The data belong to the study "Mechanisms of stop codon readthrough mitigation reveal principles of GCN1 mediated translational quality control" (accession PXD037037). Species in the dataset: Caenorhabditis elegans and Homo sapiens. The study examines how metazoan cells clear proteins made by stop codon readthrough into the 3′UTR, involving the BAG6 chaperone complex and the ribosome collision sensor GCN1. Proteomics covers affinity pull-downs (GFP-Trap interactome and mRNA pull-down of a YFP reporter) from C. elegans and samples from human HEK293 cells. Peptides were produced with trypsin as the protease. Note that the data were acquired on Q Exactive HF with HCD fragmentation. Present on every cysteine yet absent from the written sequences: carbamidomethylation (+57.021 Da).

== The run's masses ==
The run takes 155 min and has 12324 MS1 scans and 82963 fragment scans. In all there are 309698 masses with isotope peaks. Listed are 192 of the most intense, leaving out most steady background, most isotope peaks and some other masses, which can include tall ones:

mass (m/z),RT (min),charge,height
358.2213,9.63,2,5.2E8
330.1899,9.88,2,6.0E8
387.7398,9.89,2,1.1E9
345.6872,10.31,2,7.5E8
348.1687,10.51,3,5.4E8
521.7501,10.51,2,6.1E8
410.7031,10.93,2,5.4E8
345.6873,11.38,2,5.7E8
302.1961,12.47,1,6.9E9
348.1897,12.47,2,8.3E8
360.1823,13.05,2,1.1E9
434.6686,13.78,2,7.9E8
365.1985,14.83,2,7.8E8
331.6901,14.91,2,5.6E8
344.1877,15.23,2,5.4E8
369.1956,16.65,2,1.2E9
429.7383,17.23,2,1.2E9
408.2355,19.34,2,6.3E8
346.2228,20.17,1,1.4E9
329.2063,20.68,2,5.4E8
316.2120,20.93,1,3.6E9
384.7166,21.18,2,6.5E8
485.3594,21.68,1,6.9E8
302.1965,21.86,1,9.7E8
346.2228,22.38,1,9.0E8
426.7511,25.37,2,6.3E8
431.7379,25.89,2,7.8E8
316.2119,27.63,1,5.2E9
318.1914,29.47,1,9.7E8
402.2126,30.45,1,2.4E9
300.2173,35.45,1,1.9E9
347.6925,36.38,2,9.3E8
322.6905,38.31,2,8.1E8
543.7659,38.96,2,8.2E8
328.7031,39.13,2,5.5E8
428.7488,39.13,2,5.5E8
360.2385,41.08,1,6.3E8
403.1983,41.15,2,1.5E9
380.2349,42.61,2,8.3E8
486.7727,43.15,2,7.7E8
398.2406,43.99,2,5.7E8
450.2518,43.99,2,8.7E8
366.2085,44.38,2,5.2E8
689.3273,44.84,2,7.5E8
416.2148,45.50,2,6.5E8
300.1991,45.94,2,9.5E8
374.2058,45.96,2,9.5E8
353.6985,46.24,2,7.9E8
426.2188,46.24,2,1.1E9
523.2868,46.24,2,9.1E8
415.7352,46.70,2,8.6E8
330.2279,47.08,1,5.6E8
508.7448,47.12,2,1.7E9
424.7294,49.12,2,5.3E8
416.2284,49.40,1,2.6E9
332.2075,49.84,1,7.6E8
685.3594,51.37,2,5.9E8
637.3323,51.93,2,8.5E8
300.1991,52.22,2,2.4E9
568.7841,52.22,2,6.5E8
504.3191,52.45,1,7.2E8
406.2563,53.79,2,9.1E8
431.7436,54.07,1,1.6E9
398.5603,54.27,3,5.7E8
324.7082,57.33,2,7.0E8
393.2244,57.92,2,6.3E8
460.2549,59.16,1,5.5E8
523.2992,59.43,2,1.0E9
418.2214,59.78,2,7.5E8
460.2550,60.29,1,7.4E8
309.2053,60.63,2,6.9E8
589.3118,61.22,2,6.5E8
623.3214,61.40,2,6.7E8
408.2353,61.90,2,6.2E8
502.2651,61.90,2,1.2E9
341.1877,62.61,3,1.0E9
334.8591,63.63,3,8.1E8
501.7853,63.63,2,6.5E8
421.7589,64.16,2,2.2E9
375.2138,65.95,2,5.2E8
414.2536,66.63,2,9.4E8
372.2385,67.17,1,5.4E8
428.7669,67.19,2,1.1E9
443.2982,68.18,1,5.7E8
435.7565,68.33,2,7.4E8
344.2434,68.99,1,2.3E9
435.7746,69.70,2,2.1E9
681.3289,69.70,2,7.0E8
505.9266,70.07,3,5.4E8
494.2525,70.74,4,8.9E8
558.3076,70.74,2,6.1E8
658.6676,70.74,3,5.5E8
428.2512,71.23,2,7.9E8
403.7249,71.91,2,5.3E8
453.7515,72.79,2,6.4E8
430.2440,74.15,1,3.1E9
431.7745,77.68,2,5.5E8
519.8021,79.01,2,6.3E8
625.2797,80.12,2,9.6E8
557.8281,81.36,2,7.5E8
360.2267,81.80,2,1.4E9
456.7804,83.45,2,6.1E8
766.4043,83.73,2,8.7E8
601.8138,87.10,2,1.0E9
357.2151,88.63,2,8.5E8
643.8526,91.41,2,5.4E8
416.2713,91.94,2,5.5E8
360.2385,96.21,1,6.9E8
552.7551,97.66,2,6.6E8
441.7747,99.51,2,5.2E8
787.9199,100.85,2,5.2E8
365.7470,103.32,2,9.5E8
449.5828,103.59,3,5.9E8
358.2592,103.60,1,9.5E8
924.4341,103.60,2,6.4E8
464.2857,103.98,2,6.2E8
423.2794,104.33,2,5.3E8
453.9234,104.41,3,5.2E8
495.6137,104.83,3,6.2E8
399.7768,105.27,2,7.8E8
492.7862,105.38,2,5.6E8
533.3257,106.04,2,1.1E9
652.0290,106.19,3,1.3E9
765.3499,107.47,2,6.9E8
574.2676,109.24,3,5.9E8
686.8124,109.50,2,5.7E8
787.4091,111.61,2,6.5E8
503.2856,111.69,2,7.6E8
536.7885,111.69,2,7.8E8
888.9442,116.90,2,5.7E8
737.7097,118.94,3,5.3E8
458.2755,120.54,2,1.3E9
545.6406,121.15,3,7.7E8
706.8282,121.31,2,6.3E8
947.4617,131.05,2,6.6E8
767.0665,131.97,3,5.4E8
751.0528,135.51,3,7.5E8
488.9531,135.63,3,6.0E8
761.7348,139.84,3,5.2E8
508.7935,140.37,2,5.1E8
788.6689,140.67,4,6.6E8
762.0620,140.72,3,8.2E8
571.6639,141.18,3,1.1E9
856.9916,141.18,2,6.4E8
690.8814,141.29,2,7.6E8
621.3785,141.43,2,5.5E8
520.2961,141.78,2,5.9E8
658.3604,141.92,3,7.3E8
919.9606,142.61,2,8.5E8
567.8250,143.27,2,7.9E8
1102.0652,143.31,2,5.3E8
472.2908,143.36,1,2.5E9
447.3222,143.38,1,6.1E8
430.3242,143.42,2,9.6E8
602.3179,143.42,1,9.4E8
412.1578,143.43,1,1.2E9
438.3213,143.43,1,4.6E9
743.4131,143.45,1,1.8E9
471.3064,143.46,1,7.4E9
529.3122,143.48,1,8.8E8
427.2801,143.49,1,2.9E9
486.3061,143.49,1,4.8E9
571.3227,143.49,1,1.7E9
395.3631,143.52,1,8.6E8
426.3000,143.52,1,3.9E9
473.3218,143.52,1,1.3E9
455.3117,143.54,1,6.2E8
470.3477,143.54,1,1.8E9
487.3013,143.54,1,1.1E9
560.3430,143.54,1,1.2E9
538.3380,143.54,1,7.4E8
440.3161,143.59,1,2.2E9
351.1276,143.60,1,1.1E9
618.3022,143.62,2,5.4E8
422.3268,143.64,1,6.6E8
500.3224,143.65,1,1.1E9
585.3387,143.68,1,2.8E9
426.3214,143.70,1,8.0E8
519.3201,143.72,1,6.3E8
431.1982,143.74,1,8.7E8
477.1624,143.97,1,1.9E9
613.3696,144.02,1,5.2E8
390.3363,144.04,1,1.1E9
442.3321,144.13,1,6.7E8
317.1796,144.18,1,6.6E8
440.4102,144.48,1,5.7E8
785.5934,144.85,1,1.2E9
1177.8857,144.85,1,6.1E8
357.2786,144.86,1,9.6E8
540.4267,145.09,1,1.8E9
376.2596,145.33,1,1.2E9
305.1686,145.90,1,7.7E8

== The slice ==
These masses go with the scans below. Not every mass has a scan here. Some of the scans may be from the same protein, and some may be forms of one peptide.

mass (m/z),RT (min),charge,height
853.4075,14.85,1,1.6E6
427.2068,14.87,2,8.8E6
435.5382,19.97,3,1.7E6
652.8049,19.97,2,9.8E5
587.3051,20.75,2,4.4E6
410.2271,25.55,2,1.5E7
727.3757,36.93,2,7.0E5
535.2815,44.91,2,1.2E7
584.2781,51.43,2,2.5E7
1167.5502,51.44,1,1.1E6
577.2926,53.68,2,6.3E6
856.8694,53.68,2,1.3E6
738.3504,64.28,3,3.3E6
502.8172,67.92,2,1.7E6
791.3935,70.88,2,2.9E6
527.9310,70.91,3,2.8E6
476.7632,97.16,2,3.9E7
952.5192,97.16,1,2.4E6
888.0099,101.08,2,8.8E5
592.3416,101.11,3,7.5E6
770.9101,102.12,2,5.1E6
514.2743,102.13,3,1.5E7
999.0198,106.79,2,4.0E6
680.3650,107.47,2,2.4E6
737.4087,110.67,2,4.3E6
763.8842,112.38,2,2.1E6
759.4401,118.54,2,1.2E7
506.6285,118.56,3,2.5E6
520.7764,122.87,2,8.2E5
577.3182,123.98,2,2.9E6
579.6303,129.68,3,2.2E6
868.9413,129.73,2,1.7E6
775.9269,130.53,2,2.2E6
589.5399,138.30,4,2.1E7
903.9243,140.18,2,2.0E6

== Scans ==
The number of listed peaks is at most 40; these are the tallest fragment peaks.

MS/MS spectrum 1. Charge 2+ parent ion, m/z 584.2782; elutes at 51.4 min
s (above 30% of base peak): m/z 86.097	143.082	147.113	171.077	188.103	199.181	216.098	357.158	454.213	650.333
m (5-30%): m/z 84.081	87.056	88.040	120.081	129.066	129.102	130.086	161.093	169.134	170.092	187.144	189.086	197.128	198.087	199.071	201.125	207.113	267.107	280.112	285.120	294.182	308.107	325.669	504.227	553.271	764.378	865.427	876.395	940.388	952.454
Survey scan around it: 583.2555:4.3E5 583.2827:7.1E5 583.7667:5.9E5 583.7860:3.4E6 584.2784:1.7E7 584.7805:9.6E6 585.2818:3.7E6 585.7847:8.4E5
Interpreted peaks:
- 147.113: y1
- 294.182: y2
- 454.213: y3
- 650.333: y5
- 325.669: y5^2
- 764.378: y6
- 865.427: y7
- 952.454: y8
- 216.098: b2
- 129.102: y1-18
- 130.086: y1-17
- 198.087: b2-18
- 199.071: b2-17
- 285.120: b3-18
- 87.056: a1
- 188.103: a2
- 161.093: internal TS-28
- 169.134: internal PV-28
- 171.077: internal TS-18
- 189.086: internal TS
- 197.128: internal PV
- 280.112: internal CF-28
- 308.107: internal CF
- 357.158: internal PVC
- 504.227: internal PVCF
- 84.081: K-17 immonium
- 120.081: F immonium
Best hit: NTSTNPVCFK, 99%

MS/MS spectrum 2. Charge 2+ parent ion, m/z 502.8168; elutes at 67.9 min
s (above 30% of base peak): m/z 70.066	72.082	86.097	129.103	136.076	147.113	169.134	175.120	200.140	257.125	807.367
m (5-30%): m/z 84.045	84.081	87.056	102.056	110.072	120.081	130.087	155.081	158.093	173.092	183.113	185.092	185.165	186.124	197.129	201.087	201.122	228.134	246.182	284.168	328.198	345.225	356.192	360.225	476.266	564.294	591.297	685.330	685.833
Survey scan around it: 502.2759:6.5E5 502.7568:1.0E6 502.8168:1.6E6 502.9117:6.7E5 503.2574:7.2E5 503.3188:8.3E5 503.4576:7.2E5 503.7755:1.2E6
Interpreted peaks:
- 147.113: y1
- 284.168: y2
- 228.134: b2
- 129.103: y1-18
- 130.087: y1-17
- 345.225: y6-17^2
- 87.056: a1
- 200.140: a2
- 70.066: P immonium
- 72.082: V immonium
- 84.081: K-17 immonium
- 86.097: L/I immonium
- 110.072: H immonium
Best hit: NIAPVLIHK, 90%

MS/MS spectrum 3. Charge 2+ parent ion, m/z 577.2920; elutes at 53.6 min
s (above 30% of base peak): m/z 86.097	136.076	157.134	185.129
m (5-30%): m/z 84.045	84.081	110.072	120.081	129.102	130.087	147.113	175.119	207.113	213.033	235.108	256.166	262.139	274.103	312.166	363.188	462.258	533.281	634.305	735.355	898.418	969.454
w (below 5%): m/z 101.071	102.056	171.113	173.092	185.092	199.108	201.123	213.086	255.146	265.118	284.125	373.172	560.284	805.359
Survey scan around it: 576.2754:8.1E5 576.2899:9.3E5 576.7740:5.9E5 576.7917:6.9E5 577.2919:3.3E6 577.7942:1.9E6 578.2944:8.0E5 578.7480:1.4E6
Interpreted peaks:
- 147.113: y1
- 262.139: y2
- 363.188: y3
- 462.258: y4
- 634.305: y6
- 735.355: y7
- 898.418: y8
- 969.454: y9
- 185.129: b2
- 256.166: b3
- 129.102: y1-18
- 130.087: y1-17
- 157.134: a2
- 201.123: internal VT
- 207.113: internal AY-28
- 235.108: internal AY
- 265.118: internal YT
- 274.103: internal TGD
- 373.172: internal TGDV
- 84.081: K-17 immonium
- 86.097: L/I immonium
- 136.076: Y immonium
Best hit: AIAYTGDVTDK, 99%

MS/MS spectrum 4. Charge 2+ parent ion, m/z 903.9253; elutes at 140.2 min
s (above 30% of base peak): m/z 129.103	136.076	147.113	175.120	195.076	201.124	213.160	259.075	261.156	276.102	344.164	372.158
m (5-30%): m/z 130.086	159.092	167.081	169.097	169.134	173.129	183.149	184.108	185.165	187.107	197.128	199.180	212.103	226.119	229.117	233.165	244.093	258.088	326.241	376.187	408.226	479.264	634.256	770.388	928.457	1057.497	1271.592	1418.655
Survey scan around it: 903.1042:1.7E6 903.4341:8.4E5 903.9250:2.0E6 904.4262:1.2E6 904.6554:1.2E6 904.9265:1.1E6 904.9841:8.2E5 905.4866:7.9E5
Interpreted peaks:
- 147.113: y1
- 261.156: y2
- 408.226: y3
- 479.264: y4
- 770.388: y6
- 928.457: y8
- 1057.497: y9
- 1271.592: y11
- 1418.655: y12
- 276.102: b2
- 129.103: y1-18
- 130.086: y1-17
- 212.103: b2-64
- 258.088: b2-18
- 259.075: b2-17
- 372.158: b3-17
- 634.256: b5-17
- 201.124: internal VE-28
- 229.117: internal VE
- 376.187: internal IFD
- 136.076: Y immonium
Best hit: QM(ox)IFDVESAYQAFNK, 99%

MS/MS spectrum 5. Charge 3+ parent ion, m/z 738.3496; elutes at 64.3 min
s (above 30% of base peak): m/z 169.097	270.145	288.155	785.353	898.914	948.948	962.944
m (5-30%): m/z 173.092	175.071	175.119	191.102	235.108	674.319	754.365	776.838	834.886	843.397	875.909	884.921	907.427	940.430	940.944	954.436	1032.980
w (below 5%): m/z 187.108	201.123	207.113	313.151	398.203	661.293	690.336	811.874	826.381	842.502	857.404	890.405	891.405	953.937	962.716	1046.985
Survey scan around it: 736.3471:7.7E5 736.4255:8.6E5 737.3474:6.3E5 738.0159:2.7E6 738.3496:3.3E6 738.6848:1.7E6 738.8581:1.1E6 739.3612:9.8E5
Interpreted peaks:
- 191.102: y2
- 288.155: y3
- 175.071: b2
- 661.293: b6
- 785.353: b13^2
- 834.886: b14^2
- 898.914: b15^2
- 962.944: b16^2
- 1046.985: b18^2
- 173.092: y2-18
- 270.145: y3-18
- 398.203: y4-18
- 776.838: b13-17^2
- 890.405: b15-17^2
- 953.937: b16-18^2
- 954.436: b16-17^2
- 169.097: internal PA
Best hit: SSNESRPTFYREDVQQPAT as its M+1 isotope, 90%

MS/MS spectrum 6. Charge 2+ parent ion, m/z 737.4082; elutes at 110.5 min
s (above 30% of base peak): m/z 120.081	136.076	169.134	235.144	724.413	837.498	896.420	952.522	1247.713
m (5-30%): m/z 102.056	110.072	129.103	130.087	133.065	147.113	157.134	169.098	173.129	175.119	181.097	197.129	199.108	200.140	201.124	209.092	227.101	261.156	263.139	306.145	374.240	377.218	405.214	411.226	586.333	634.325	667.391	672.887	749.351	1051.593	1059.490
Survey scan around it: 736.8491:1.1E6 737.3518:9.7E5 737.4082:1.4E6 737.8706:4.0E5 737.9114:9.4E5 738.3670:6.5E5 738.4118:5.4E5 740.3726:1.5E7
Interpreted peaks:
- 175.119: y1
- 667.391: y6
- 724.413: y7
- 837.498: y8
- 952.522: y9
- 1051.593: y10
- 1247.713: y12
- 672.887: y13^2
- 227.101: b2
- 209.092: b2-18
- 306.145: b3-18
- 405.214: b4-18
- 102.056: a1
- 199.108: a2
- 411.226: internal PVVD
Best hit: EPPVVDLGPQGPIR, 99%

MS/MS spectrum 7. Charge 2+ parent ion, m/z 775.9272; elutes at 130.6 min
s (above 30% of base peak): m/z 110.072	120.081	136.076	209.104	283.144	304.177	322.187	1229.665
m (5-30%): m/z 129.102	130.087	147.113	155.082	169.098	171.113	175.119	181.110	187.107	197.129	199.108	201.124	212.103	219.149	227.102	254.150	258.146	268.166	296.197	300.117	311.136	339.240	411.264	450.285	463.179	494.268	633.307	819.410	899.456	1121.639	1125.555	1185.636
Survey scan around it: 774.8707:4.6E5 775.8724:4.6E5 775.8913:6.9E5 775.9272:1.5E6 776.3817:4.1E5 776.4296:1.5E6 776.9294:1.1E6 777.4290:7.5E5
Interpreted peaks:
- 147.113: y1
- 633.307: y5
- 819.410: y7
- 1229.665: y11
- 209.104: b2
- 322.187: b3
- 129.102: y1-18
- 130.087: y1-17
- 258.146: y2-18
- 304.177: b3-18
- 181.110: a2
- 169.098: internal VS-18
- 171.113: internal PT-28
- 187.107: internal VS
- 199.108: internal PT
- 411.264: internal PTLV
- 110.072: H immonium
Best hit: HAIPTLVSVLEDEK, 90%

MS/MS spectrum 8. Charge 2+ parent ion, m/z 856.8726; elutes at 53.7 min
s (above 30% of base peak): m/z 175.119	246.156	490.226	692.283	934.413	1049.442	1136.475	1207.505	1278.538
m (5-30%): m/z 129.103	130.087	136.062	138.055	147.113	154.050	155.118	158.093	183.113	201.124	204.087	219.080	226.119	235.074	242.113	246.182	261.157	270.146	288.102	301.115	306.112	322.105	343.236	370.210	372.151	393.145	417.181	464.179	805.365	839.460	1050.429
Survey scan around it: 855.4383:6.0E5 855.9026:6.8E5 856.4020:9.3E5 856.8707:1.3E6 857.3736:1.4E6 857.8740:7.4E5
Interpreted peaks:
- 175.119: y1
- 246.156: y2
- 490.226: y4
- 692.283: y6
- 805.365: y7
- 934.413: y8
- 1049.442: y9
- 1136.475: y10
- 1207.505: y11
- 1278.538: y12
- 201.124: b2
- 158.093: y1-17
- 183.113: b2-18
- 270.146: b3-18
- 417.181: b4-18
- 219.080: internal M(ox)A
- 235.074: internal SM(ox)
- 288.102: internal SM(ox)A-18
- 306.112: internal SM(ox)A
- 322.105: internal SSM(ox)
- 393.145: internal SSM(ox)A
Best hit: LSSM(ox)AASDEISDEDAR, 99%

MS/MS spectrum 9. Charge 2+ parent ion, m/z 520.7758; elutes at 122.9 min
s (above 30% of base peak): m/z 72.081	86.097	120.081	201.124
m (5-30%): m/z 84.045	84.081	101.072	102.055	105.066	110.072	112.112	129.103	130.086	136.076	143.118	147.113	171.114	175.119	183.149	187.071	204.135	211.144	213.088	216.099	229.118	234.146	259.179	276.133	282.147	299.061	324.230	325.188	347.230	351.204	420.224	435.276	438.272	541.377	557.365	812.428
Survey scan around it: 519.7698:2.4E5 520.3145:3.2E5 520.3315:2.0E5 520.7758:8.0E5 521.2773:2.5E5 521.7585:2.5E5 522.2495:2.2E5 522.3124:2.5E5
Interpreted peaks:
- 175.119: y1
- 435.276: y3
- 812.428: y6
- 229.118: b2
- 201.124: a2
- 72.081: V immonium
- 84.045: E-18 immonium
- 86.097: L/I immonium
- 102.055: E immonium
- 120.081: F immonium
- 136.076: Y immonium
Best hit: VEVYDIFR, 90%

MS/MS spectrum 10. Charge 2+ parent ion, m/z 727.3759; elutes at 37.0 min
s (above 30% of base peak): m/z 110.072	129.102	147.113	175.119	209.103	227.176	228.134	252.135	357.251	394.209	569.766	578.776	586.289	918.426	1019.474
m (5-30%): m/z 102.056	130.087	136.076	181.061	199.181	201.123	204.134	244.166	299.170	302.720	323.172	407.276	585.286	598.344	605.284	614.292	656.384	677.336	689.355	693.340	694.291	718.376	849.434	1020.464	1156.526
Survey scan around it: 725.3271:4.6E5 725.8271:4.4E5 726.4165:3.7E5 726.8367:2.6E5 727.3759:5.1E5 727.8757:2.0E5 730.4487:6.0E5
Interpreted peaks:
- 175.119: y1
- 689.355: y6
- 918.426: y8
- 1019.474: y9
- 1156.526: y10
- 578.776: y10^2
- 614.292: y11^2
- 227.176: b2
- 569.766: y10-18^2
- 605.284: y11-18^2
- 199.181: a2
- 718.376: parent-18^2
- 209.103: internal AH
- 102.056: E immonium
- 110.072: H immonium
Best hit: LLAHTNDEATNVR, 99%

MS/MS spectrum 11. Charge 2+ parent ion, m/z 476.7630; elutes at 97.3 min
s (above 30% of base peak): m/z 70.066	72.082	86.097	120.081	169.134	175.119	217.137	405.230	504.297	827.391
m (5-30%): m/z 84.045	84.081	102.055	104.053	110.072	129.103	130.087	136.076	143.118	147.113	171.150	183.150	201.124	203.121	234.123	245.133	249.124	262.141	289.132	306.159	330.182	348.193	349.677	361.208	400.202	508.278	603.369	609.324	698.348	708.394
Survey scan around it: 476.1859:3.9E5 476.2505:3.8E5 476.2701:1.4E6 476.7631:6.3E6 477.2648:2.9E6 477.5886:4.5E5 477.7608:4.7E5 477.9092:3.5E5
Interpreted peaks:
- 147.113: y1
- 262.141: y2
- 361.208: y3
- 508.278: y4
- 609.324: y5
- 708.394: y6
- 245.133: b2
- 129.103: y1-18
- 130.087: y1-17
- 217.137: a2
- 201.124: internal VT
- 249.124: internal TF
- 330.182: internal VTF-18
- 348.193: internal VTF
- 72.082: V immonium
- 84.081: K-17 immonium
- 86.097: L/I immonium
- 104.053: M immonium
- 120.081: F immonium
Best hit: LMVTFVDK, 99%

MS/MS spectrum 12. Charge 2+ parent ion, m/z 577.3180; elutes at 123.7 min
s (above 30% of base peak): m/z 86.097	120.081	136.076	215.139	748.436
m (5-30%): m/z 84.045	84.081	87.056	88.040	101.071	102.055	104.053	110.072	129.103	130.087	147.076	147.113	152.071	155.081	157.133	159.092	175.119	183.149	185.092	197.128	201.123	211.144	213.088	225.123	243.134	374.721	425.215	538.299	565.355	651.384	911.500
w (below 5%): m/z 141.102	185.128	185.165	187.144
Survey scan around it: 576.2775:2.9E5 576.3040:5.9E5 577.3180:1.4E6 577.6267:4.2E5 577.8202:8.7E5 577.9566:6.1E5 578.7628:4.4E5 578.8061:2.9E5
Interpreted peaks:
- 175.119: y1
- 425.215: y3
- 538.299: y4
- 651.384: y5
- 748.436: y6
- 374.721: y6^2
- 911.500: y7
- 243.134: b2
- 225.123: b2-18
- 102.055: a1
- 215.139: a2
- 183.149: internal PL-28
- 201.123: internal LS
- 211.144: internal PL
- 84.045: E-18 immonium
- 86.097: L/I immonium
- 136.076: Y immonium
Best hit: ELYPLLSYR, 99%

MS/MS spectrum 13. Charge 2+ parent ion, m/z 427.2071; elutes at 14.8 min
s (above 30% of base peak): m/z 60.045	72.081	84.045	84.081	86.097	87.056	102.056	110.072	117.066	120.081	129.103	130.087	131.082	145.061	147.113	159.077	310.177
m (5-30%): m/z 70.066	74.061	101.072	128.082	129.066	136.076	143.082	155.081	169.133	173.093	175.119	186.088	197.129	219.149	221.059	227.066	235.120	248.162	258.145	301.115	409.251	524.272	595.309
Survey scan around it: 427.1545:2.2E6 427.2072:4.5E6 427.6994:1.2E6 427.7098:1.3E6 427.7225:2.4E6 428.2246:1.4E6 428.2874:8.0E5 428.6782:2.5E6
Interpreted peaks:
- 147.113: y1
- 310.177: y2
- 524.272: y4
- 595.309: y5
- 145.061: b2
- 129.103: y1-18
- 130.087: y1-17
- 60.045: a1
- 117.066: a2
- 301.115: internal NAD
- 72.081: V immonium
- 84.081: K-17 immonium
- 87.056: N immonium
- 136.076: Y immonium
Best hit: SGNADVYK, 99%

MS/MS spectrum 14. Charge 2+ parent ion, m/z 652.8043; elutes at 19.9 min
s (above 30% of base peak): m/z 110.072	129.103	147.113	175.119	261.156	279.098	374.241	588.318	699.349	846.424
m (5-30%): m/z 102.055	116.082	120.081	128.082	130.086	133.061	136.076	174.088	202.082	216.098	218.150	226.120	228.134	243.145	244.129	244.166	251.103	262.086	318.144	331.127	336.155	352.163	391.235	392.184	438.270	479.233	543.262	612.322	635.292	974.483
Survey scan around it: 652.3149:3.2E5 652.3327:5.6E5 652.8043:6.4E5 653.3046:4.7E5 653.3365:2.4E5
Interpreted peaks:
- 175.119: y1
- 612.322: y5
- 699.349: y6
- 846.424: y7
- 974.483: y8
- 202.082: b2
- 331.127: b3
- 479.233: y8-17^2
- 543.262: y9-18^2
- 174.088: a2
- 102.055: E immonium
- 110.072: H immonium
- 120.081: F immonium
Best hit: NSEQFSHNSVR, 99%

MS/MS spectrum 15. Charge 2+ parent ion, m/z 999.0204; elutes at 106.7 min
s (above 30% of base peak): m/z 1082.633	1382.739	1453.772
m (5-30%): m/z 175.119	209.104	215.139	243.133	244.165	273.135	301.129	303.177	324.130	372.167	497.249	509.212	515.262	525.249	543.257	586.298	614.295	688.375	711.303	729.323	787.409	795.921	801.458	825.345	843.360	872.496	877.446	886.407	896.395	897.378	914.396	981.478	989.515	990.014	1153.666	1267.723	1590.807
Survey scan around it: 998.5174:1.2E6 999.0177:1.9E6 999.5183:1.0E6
Interpreted peaks: -
Best hit: no peptide assigned

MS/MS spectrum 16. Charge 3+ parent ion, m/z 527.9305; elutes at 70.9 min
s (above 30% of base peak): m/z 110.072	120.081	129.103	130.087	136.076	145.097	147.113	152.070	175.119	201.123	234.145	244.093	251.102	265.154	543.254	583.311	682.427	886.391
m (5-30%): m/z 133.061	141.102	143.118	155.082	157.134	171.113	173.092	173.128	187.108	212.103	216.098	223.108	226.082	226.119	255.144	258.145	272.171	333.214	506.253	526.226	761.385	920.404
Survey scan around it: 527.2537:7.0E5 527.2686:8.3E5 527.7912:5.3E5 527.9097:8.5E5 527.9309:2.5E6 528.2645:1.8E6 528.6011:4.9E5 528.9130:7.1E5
Interpreted peaks:
- 147.113: y1
- 234.145: y2
- 333.214: y3
- 583.311: y5
- 543.254: b4
- 886.391: b7
- 129.103: y1-18
- 130.087: y1-17
- 526.226: b4-17
- 136.076: Y immonium
Best hit: QREELDDISYVSK, 99%

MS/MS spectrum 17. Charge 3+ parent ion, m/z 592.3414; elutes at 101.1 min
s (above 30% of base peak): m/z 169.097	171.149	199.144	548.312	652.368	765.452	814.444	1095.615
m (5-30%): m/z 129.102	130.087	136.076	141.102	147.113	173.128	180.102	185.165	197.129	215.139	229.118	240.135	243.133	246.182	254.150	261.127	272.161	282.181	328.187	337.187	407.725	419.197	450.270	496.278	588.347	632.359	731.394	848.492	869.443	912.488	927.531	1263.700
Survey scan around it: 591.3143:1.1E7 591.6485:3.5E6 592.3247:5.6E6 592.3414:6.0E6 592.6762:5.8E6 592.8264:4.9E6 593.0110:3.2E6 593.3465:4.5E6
Interpreted peaks:
- 147.113: y1
- 588.347: y5
- 814.444: y7
- 407.725: y7^2
- 927.531: y8
- 1095.615: y10
- 548.312: y10^2
- 1263.700: y12
- 632.359: y12^2
- 199.144: b2
- 328.187: b3
- 848.492: b9
- 129.102: y1-18
- 130.087: y1-17
- 171.149: a2
- 141.102: internal AP-28
- 169.097: internal AP
- 215.139: internal EI-28
- 229.118: internal VE
- 240.135: internal APA
- 243.133: internal EI
- 282.181: internal IAP
- 337.187: internal APAP
- 450.270: internal PAPAL
Best hit: VVEIAPAPALPEGVREK, 99%

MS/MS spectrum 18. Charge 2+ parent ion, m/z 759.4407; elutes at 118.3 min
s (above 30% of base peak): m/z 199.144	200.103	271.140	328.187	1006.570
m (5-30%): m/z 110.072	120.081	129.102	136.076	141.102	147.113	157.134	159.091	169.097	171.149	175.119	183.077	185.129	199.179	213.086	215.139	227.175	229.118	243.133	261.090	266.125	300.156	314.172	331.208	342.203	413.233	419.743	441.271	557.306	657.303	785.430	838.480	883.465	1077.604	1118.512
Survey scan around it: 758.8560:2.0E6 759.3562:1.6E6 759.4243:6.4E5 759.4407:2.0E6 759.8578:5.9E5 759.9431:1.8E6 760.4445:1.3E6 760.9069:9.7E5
Compared with scan 17, this peptide measures about 257.14 Da lighter. Shared peaks include that scan's b2 and b3. Moved by the same mass, divided by the ion's charge: scan 17's y5 to 331.208 (y3 here), y7 to 557.306 (y5 here), y10 to 838.480 (y8 here), y10^2 to 419.743 (y8^2 here), y12 to 1006.570 (y10 here).
Interpreted peaks:
- 175.119: y1
- 331.208: y3
- 557.306: y5
- 838.480: y8
- 419.743: y8^2
- 1006.570: y10
- 1077.604: y11
- 199.144: b2
- 328.187: b3
- 441.271: b4
- 171.149: a2
- 314.172: internal EIA
- 342.203: internal VEI
Best hit: VVEIAPAPALPEGVR, 99%

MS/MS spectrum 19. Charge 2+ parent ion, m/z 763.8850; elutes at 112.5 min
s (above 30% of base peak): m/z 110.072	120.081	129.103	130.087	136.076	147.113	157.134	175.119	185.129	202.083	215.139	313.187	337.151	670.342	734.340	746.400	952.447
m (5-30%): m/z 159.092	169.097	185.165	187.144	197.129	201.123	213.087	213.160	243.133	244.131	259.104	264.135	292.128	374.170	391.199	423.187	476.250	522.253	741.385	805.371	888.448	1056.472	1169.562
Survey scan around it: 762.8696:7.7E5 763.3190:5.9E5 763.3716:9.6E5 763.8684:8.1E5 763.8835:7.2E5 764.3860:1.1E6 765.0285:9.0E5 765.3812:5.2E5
Interpreted peaks:
- 147.113: y1
- 423.187: y3
- 734.340: y6
- 805.371: y7
- 952.447: y8
- 185.129: b2
- 313.187: b3
- 476.250: b4
- 129.103: y1-18
- 130.087: y1-17
- 670.342: y6-64
- 888.448: y8-64
- 157.134: a2
- 169.097: internal AP
- 213.087: internal PD
- 264.135: internal QY-28
- 292.128: internal QY
- 391.199: internal QYV
- 120.081: F immonium
- 136.076: Y immonium
Best hit: AIQYVFAPDVM(ox)EK, 99%

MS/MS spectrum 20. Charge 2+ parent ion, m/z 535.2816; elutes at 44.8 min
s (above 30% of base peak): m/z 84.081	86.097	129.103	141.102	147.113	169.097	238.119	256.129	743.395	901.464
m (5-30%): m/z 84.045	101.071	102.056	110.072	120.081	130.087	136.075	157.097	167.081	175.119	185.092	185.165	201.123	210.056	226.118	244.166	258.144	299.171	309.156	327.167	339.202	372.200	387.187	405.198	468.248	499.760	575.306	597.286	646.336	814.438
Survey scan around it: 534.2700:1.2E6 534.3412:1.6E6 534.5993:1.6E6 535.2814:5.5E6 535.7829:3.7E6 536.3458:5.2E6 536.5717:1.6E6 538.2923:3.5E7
Interpreted peaks:
- 147.113: y1
- 405.198: y3
- 575.306: y5
- 646.336: y6
- 743.395: y7
- 372.200: y7^2
- 814.438: y8
- 901.464: y9
- 499.760: y10^2
- 169.097: b2
- 256.129: b3
- 327.167: b4
- 129.103: y1-18
- 130.087: y1-17
- 258.144: y2-18
- 387.187: y3-18
- 238.119: b3-18
- 309.156: b4-18
- 141.102: a2
- 299.171: a4
- 157.097: internal PS-28
- 167.081: internal PS-18
- 185.092: internal PS
- 226.118: internal PAG
- 339.202: internal PAGL
- 468.248: internal PAGLE
- 597.286: internal PAGLEE
- 84.045: E-18 immonium
- 84.081: K-17 immonium
- 86.097: L/I immonium
- 102.056: E immonium
Best hit: APSAPAGLEEK, 99%

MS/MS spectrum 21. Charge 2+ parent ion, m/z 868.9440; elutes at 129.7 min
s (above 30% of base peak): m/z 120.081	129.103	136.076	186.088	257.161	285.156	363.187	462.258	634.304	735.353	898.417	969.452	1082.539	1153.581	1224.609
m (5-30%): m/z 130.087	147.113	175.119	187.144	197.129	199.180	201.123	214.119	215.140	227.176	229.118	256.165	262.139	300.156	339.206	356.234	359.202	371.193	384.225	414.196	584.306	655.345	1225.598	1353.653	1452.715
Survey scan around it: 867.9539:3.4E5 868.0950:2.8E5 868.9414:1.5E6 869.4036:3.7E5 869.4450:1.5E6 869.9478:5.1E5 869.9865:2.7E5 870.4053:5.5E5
Relative to scan 3, this peptide measures about 583.30 Da heavier. Shared peaks include scan 3's y1, y2, y3, y4, y6, y7, y8 and y9.
Interpreted peaks:
- 147.113: y1
- 262.139: y2
- 363.187: y3
- 462.258: y4
- 634.304: y6
- 735.353: y7
- 898.417: y8
- 969.452: y9
- 1082.539: y10
- 1153.581: y11
- 1224.609: y12
- 1353.653: y13
- 1452.715: y14
- 186.088: b3
- 285.156: b4
- 384.225: b5
- 584.306: b7
- 655.345: b8
- 129.103: y1-18
- 130.087: y1-17
- 257.161: a4
- 201.123: internal VT
- 214.119: internal GGV
- 229.118: internal VE
- 256.165: internal GVV
- 300.156: internal VEA
- 371.193: internal VEAA
- 136.076: Y immonium
Best hit: AGGVVEAAIAYTGDVTDK, 99%

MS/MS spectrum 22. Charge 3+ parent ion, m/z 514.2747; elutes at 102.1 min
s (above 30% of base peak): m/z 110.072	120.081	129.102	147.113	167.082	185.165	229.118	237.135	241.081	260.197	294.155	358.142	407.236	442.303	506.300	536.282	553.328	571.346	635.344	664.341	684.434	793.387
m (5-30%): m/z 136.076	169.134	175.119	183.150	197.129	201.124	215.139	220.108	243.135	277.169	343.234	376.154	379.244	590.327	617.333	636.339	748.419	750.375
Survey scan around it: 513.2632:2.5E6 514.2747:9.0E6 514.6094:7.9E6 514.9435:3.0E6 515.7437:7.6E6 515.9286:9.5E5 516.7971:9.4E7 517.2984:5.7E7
Interpreted peaks:
- 147.113: y1
- 260.197: y2
- 506.300: y4
- 635.344: y5
- 748.419: y6
- 237.135: b2
- 294.155: b3
- 407.236: b4
- 536.282: b5
- 664.341: b6
- 793.387: b7
- 129.102: y1-18
- 343.234: y3-64
- 442.303: y4-64
- 571.346: y5-64
- 617.333: y5-18
- 684.434: y6-64
- 379.244: a4
- 201.124: internal EV-28
- 215.139: internal LE-28
- 229.118: internal EV
- 243.135: internal LE
- 358.142: internal EVM(ox)-18
- 376.154: internal EVM(ox)
- 110.072: H immonium
Best hit: VHGLEQEIEVM(ox)LK, 99%

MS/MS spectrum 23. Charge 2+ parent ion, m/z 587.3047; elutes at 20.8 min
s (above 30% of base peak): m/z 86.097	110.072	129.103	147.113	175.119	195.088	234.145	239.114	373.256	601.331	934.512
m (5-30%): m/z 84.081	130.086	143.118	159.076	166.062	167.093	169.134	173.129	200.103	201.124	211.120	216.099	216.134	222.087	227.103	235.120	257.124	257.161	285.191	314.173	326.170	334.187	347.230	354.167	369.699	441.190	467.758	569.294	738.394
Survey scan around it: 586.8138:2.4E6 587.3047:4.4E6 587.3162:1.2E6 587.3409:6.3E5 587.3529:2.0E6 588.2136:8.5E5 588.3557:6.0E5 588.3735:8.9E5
Interpreted peaks: -
Best hit: unidentified

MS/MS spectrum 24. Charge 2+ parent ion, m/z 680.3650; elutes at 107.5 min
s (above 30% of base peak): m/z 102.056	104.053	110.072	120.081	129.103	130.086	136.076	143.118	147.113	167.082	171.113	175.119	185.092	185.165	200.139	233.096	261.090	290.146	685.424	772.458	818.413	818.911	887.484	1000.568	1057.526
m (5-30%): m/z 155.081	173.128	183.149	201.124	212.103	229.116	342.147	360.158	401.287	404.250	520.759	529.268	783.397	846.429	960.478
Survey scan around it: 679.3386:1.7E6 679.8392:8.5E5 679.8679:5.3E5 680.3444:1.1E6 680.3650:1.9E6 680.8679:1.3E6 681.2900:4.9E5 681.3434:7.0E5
Interpreted peaks:
- 147.113: y1
- 404.250: y4
- 685.424: y7
- 772.458: y8
- 887.484: y9
- 1000.568: y10
- 261.090: b2
- 360.158: b3
- 129.103: y1-18
- 130.086: y1-17
- 342.147: b3-18
- 102.056: a1
- 233.096: a2
- 104.053: M immonium
Best hit: EMVIDSPIAGTVK, 99%

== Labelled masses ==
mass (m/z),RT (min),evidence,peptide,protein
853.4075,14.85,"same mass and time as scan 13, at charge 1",SGNADVYK,pyc-1
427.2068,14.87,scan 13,SGNADVYK,pyc-1
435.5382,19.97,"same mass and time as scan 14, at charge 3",NSEQFSHNSVR,tax-6
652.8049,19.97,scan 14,NSEQFSHNSVR,tax-6
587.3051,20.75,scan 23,unknown,-
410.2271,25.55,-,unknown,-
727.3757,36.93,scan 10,LLAHTNDEATNVR,dpy-28
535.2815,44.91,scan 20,APSAPAGLEEK,nlp-40
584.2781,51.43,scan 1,NTSTNPVCFK,vpr-1
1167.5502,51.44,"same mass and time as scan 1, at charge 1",NTSTNPVCFK,vpr-1
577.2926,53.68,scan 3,AIAYTGDVTDK,pyc-1
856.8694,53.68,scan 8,LSSM(ox)AASDEISDEDAR,vps-28
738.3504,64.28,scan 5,SSNESRPTFYREDVQQPAT as its M+1 isotope,ZK632.12
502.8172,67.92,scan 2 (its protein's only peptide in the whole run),NIAPVLIHK,cav-2 (rests on one peptide)
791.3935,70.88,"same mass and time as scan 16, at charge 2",QREELDDISYVSK,Decapping nuclease (O62317)
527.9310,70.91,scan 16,QREELDDISYVSK,Decapping nuclease (O62317)
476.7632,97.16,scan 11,LMVTFVDK,vpr-1
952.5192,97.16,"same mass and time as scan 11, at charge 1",LMVTFVDK,vpr-1
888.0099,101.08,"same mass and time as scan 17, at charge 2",VVEIAPAPALPEGVREK,pyc-1
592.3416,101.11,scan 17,VVEIAPAPALPEGVREK,pyc-1
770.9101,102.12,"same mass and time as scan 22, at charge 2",VHGLEQEIEVM(ox)LK,vpr-1
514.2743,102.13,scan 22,VHGLEQEIEVM(ox)LK,vpr-1
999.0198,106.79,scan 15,unknown,-
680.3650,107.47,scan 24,EMVIDSPIAGTVK,pyc-1
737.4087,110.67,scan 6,EPPVVDLGPQGPIR,sec-24.1
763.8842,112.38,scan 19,AIQYVFAPDVM(ox)EK,dpy-28
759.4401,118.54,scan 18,VVEIAPAPALPEGVR,pyc-1
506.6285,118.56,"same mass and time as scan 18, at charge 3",VVEIAPAPALPEGVR,pyc-1
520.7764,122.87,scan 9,VEVYDIFR,dpy-28
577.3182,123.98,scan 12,ELYPLLSYR,fars-3
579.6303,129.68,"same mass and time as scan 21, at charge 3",AGGVVEAAIAYTGDVTDK,pyc-1
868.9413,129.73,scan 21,AGGVVEAAIAYTGDVTDK,pyc-1
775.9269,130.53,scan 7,HAIPTLVSVLEDEK,dohh-1
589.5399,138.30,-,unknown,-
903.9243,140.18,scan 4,QM(ox)IFDVESAYQAFNK,vps-28

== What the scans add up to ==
- Scans 1, 11 and 22: 3 peptides of Major sperm protein (vpr-1, O44782). These scans cover residues 34-43, 120-127 and 191-203 of its 245 residues.
- Scans 3, 13, 17, 18, 21 and 24: 6 peptides of Pyruvate carboxylase 1 (pyc-1, O17732). These scans cover residues 269-285, 692-709, 852-859 and 1142-1154 of its 1175 residues.
- Scans 4 and 8: 2 peptides of Vacuolar protein sorting-associated protein 28 homolog (vps-28, Q9NA26). These scans cover residues 173-203 of its 210 residues.
- Scans 9, 10 and 19: 3 peptides of Condensin complex subunit 1 (dpy-28, Q9U2M1). These scans cover residues 230-242, 433-445 and 553-560 of its 1499 residues.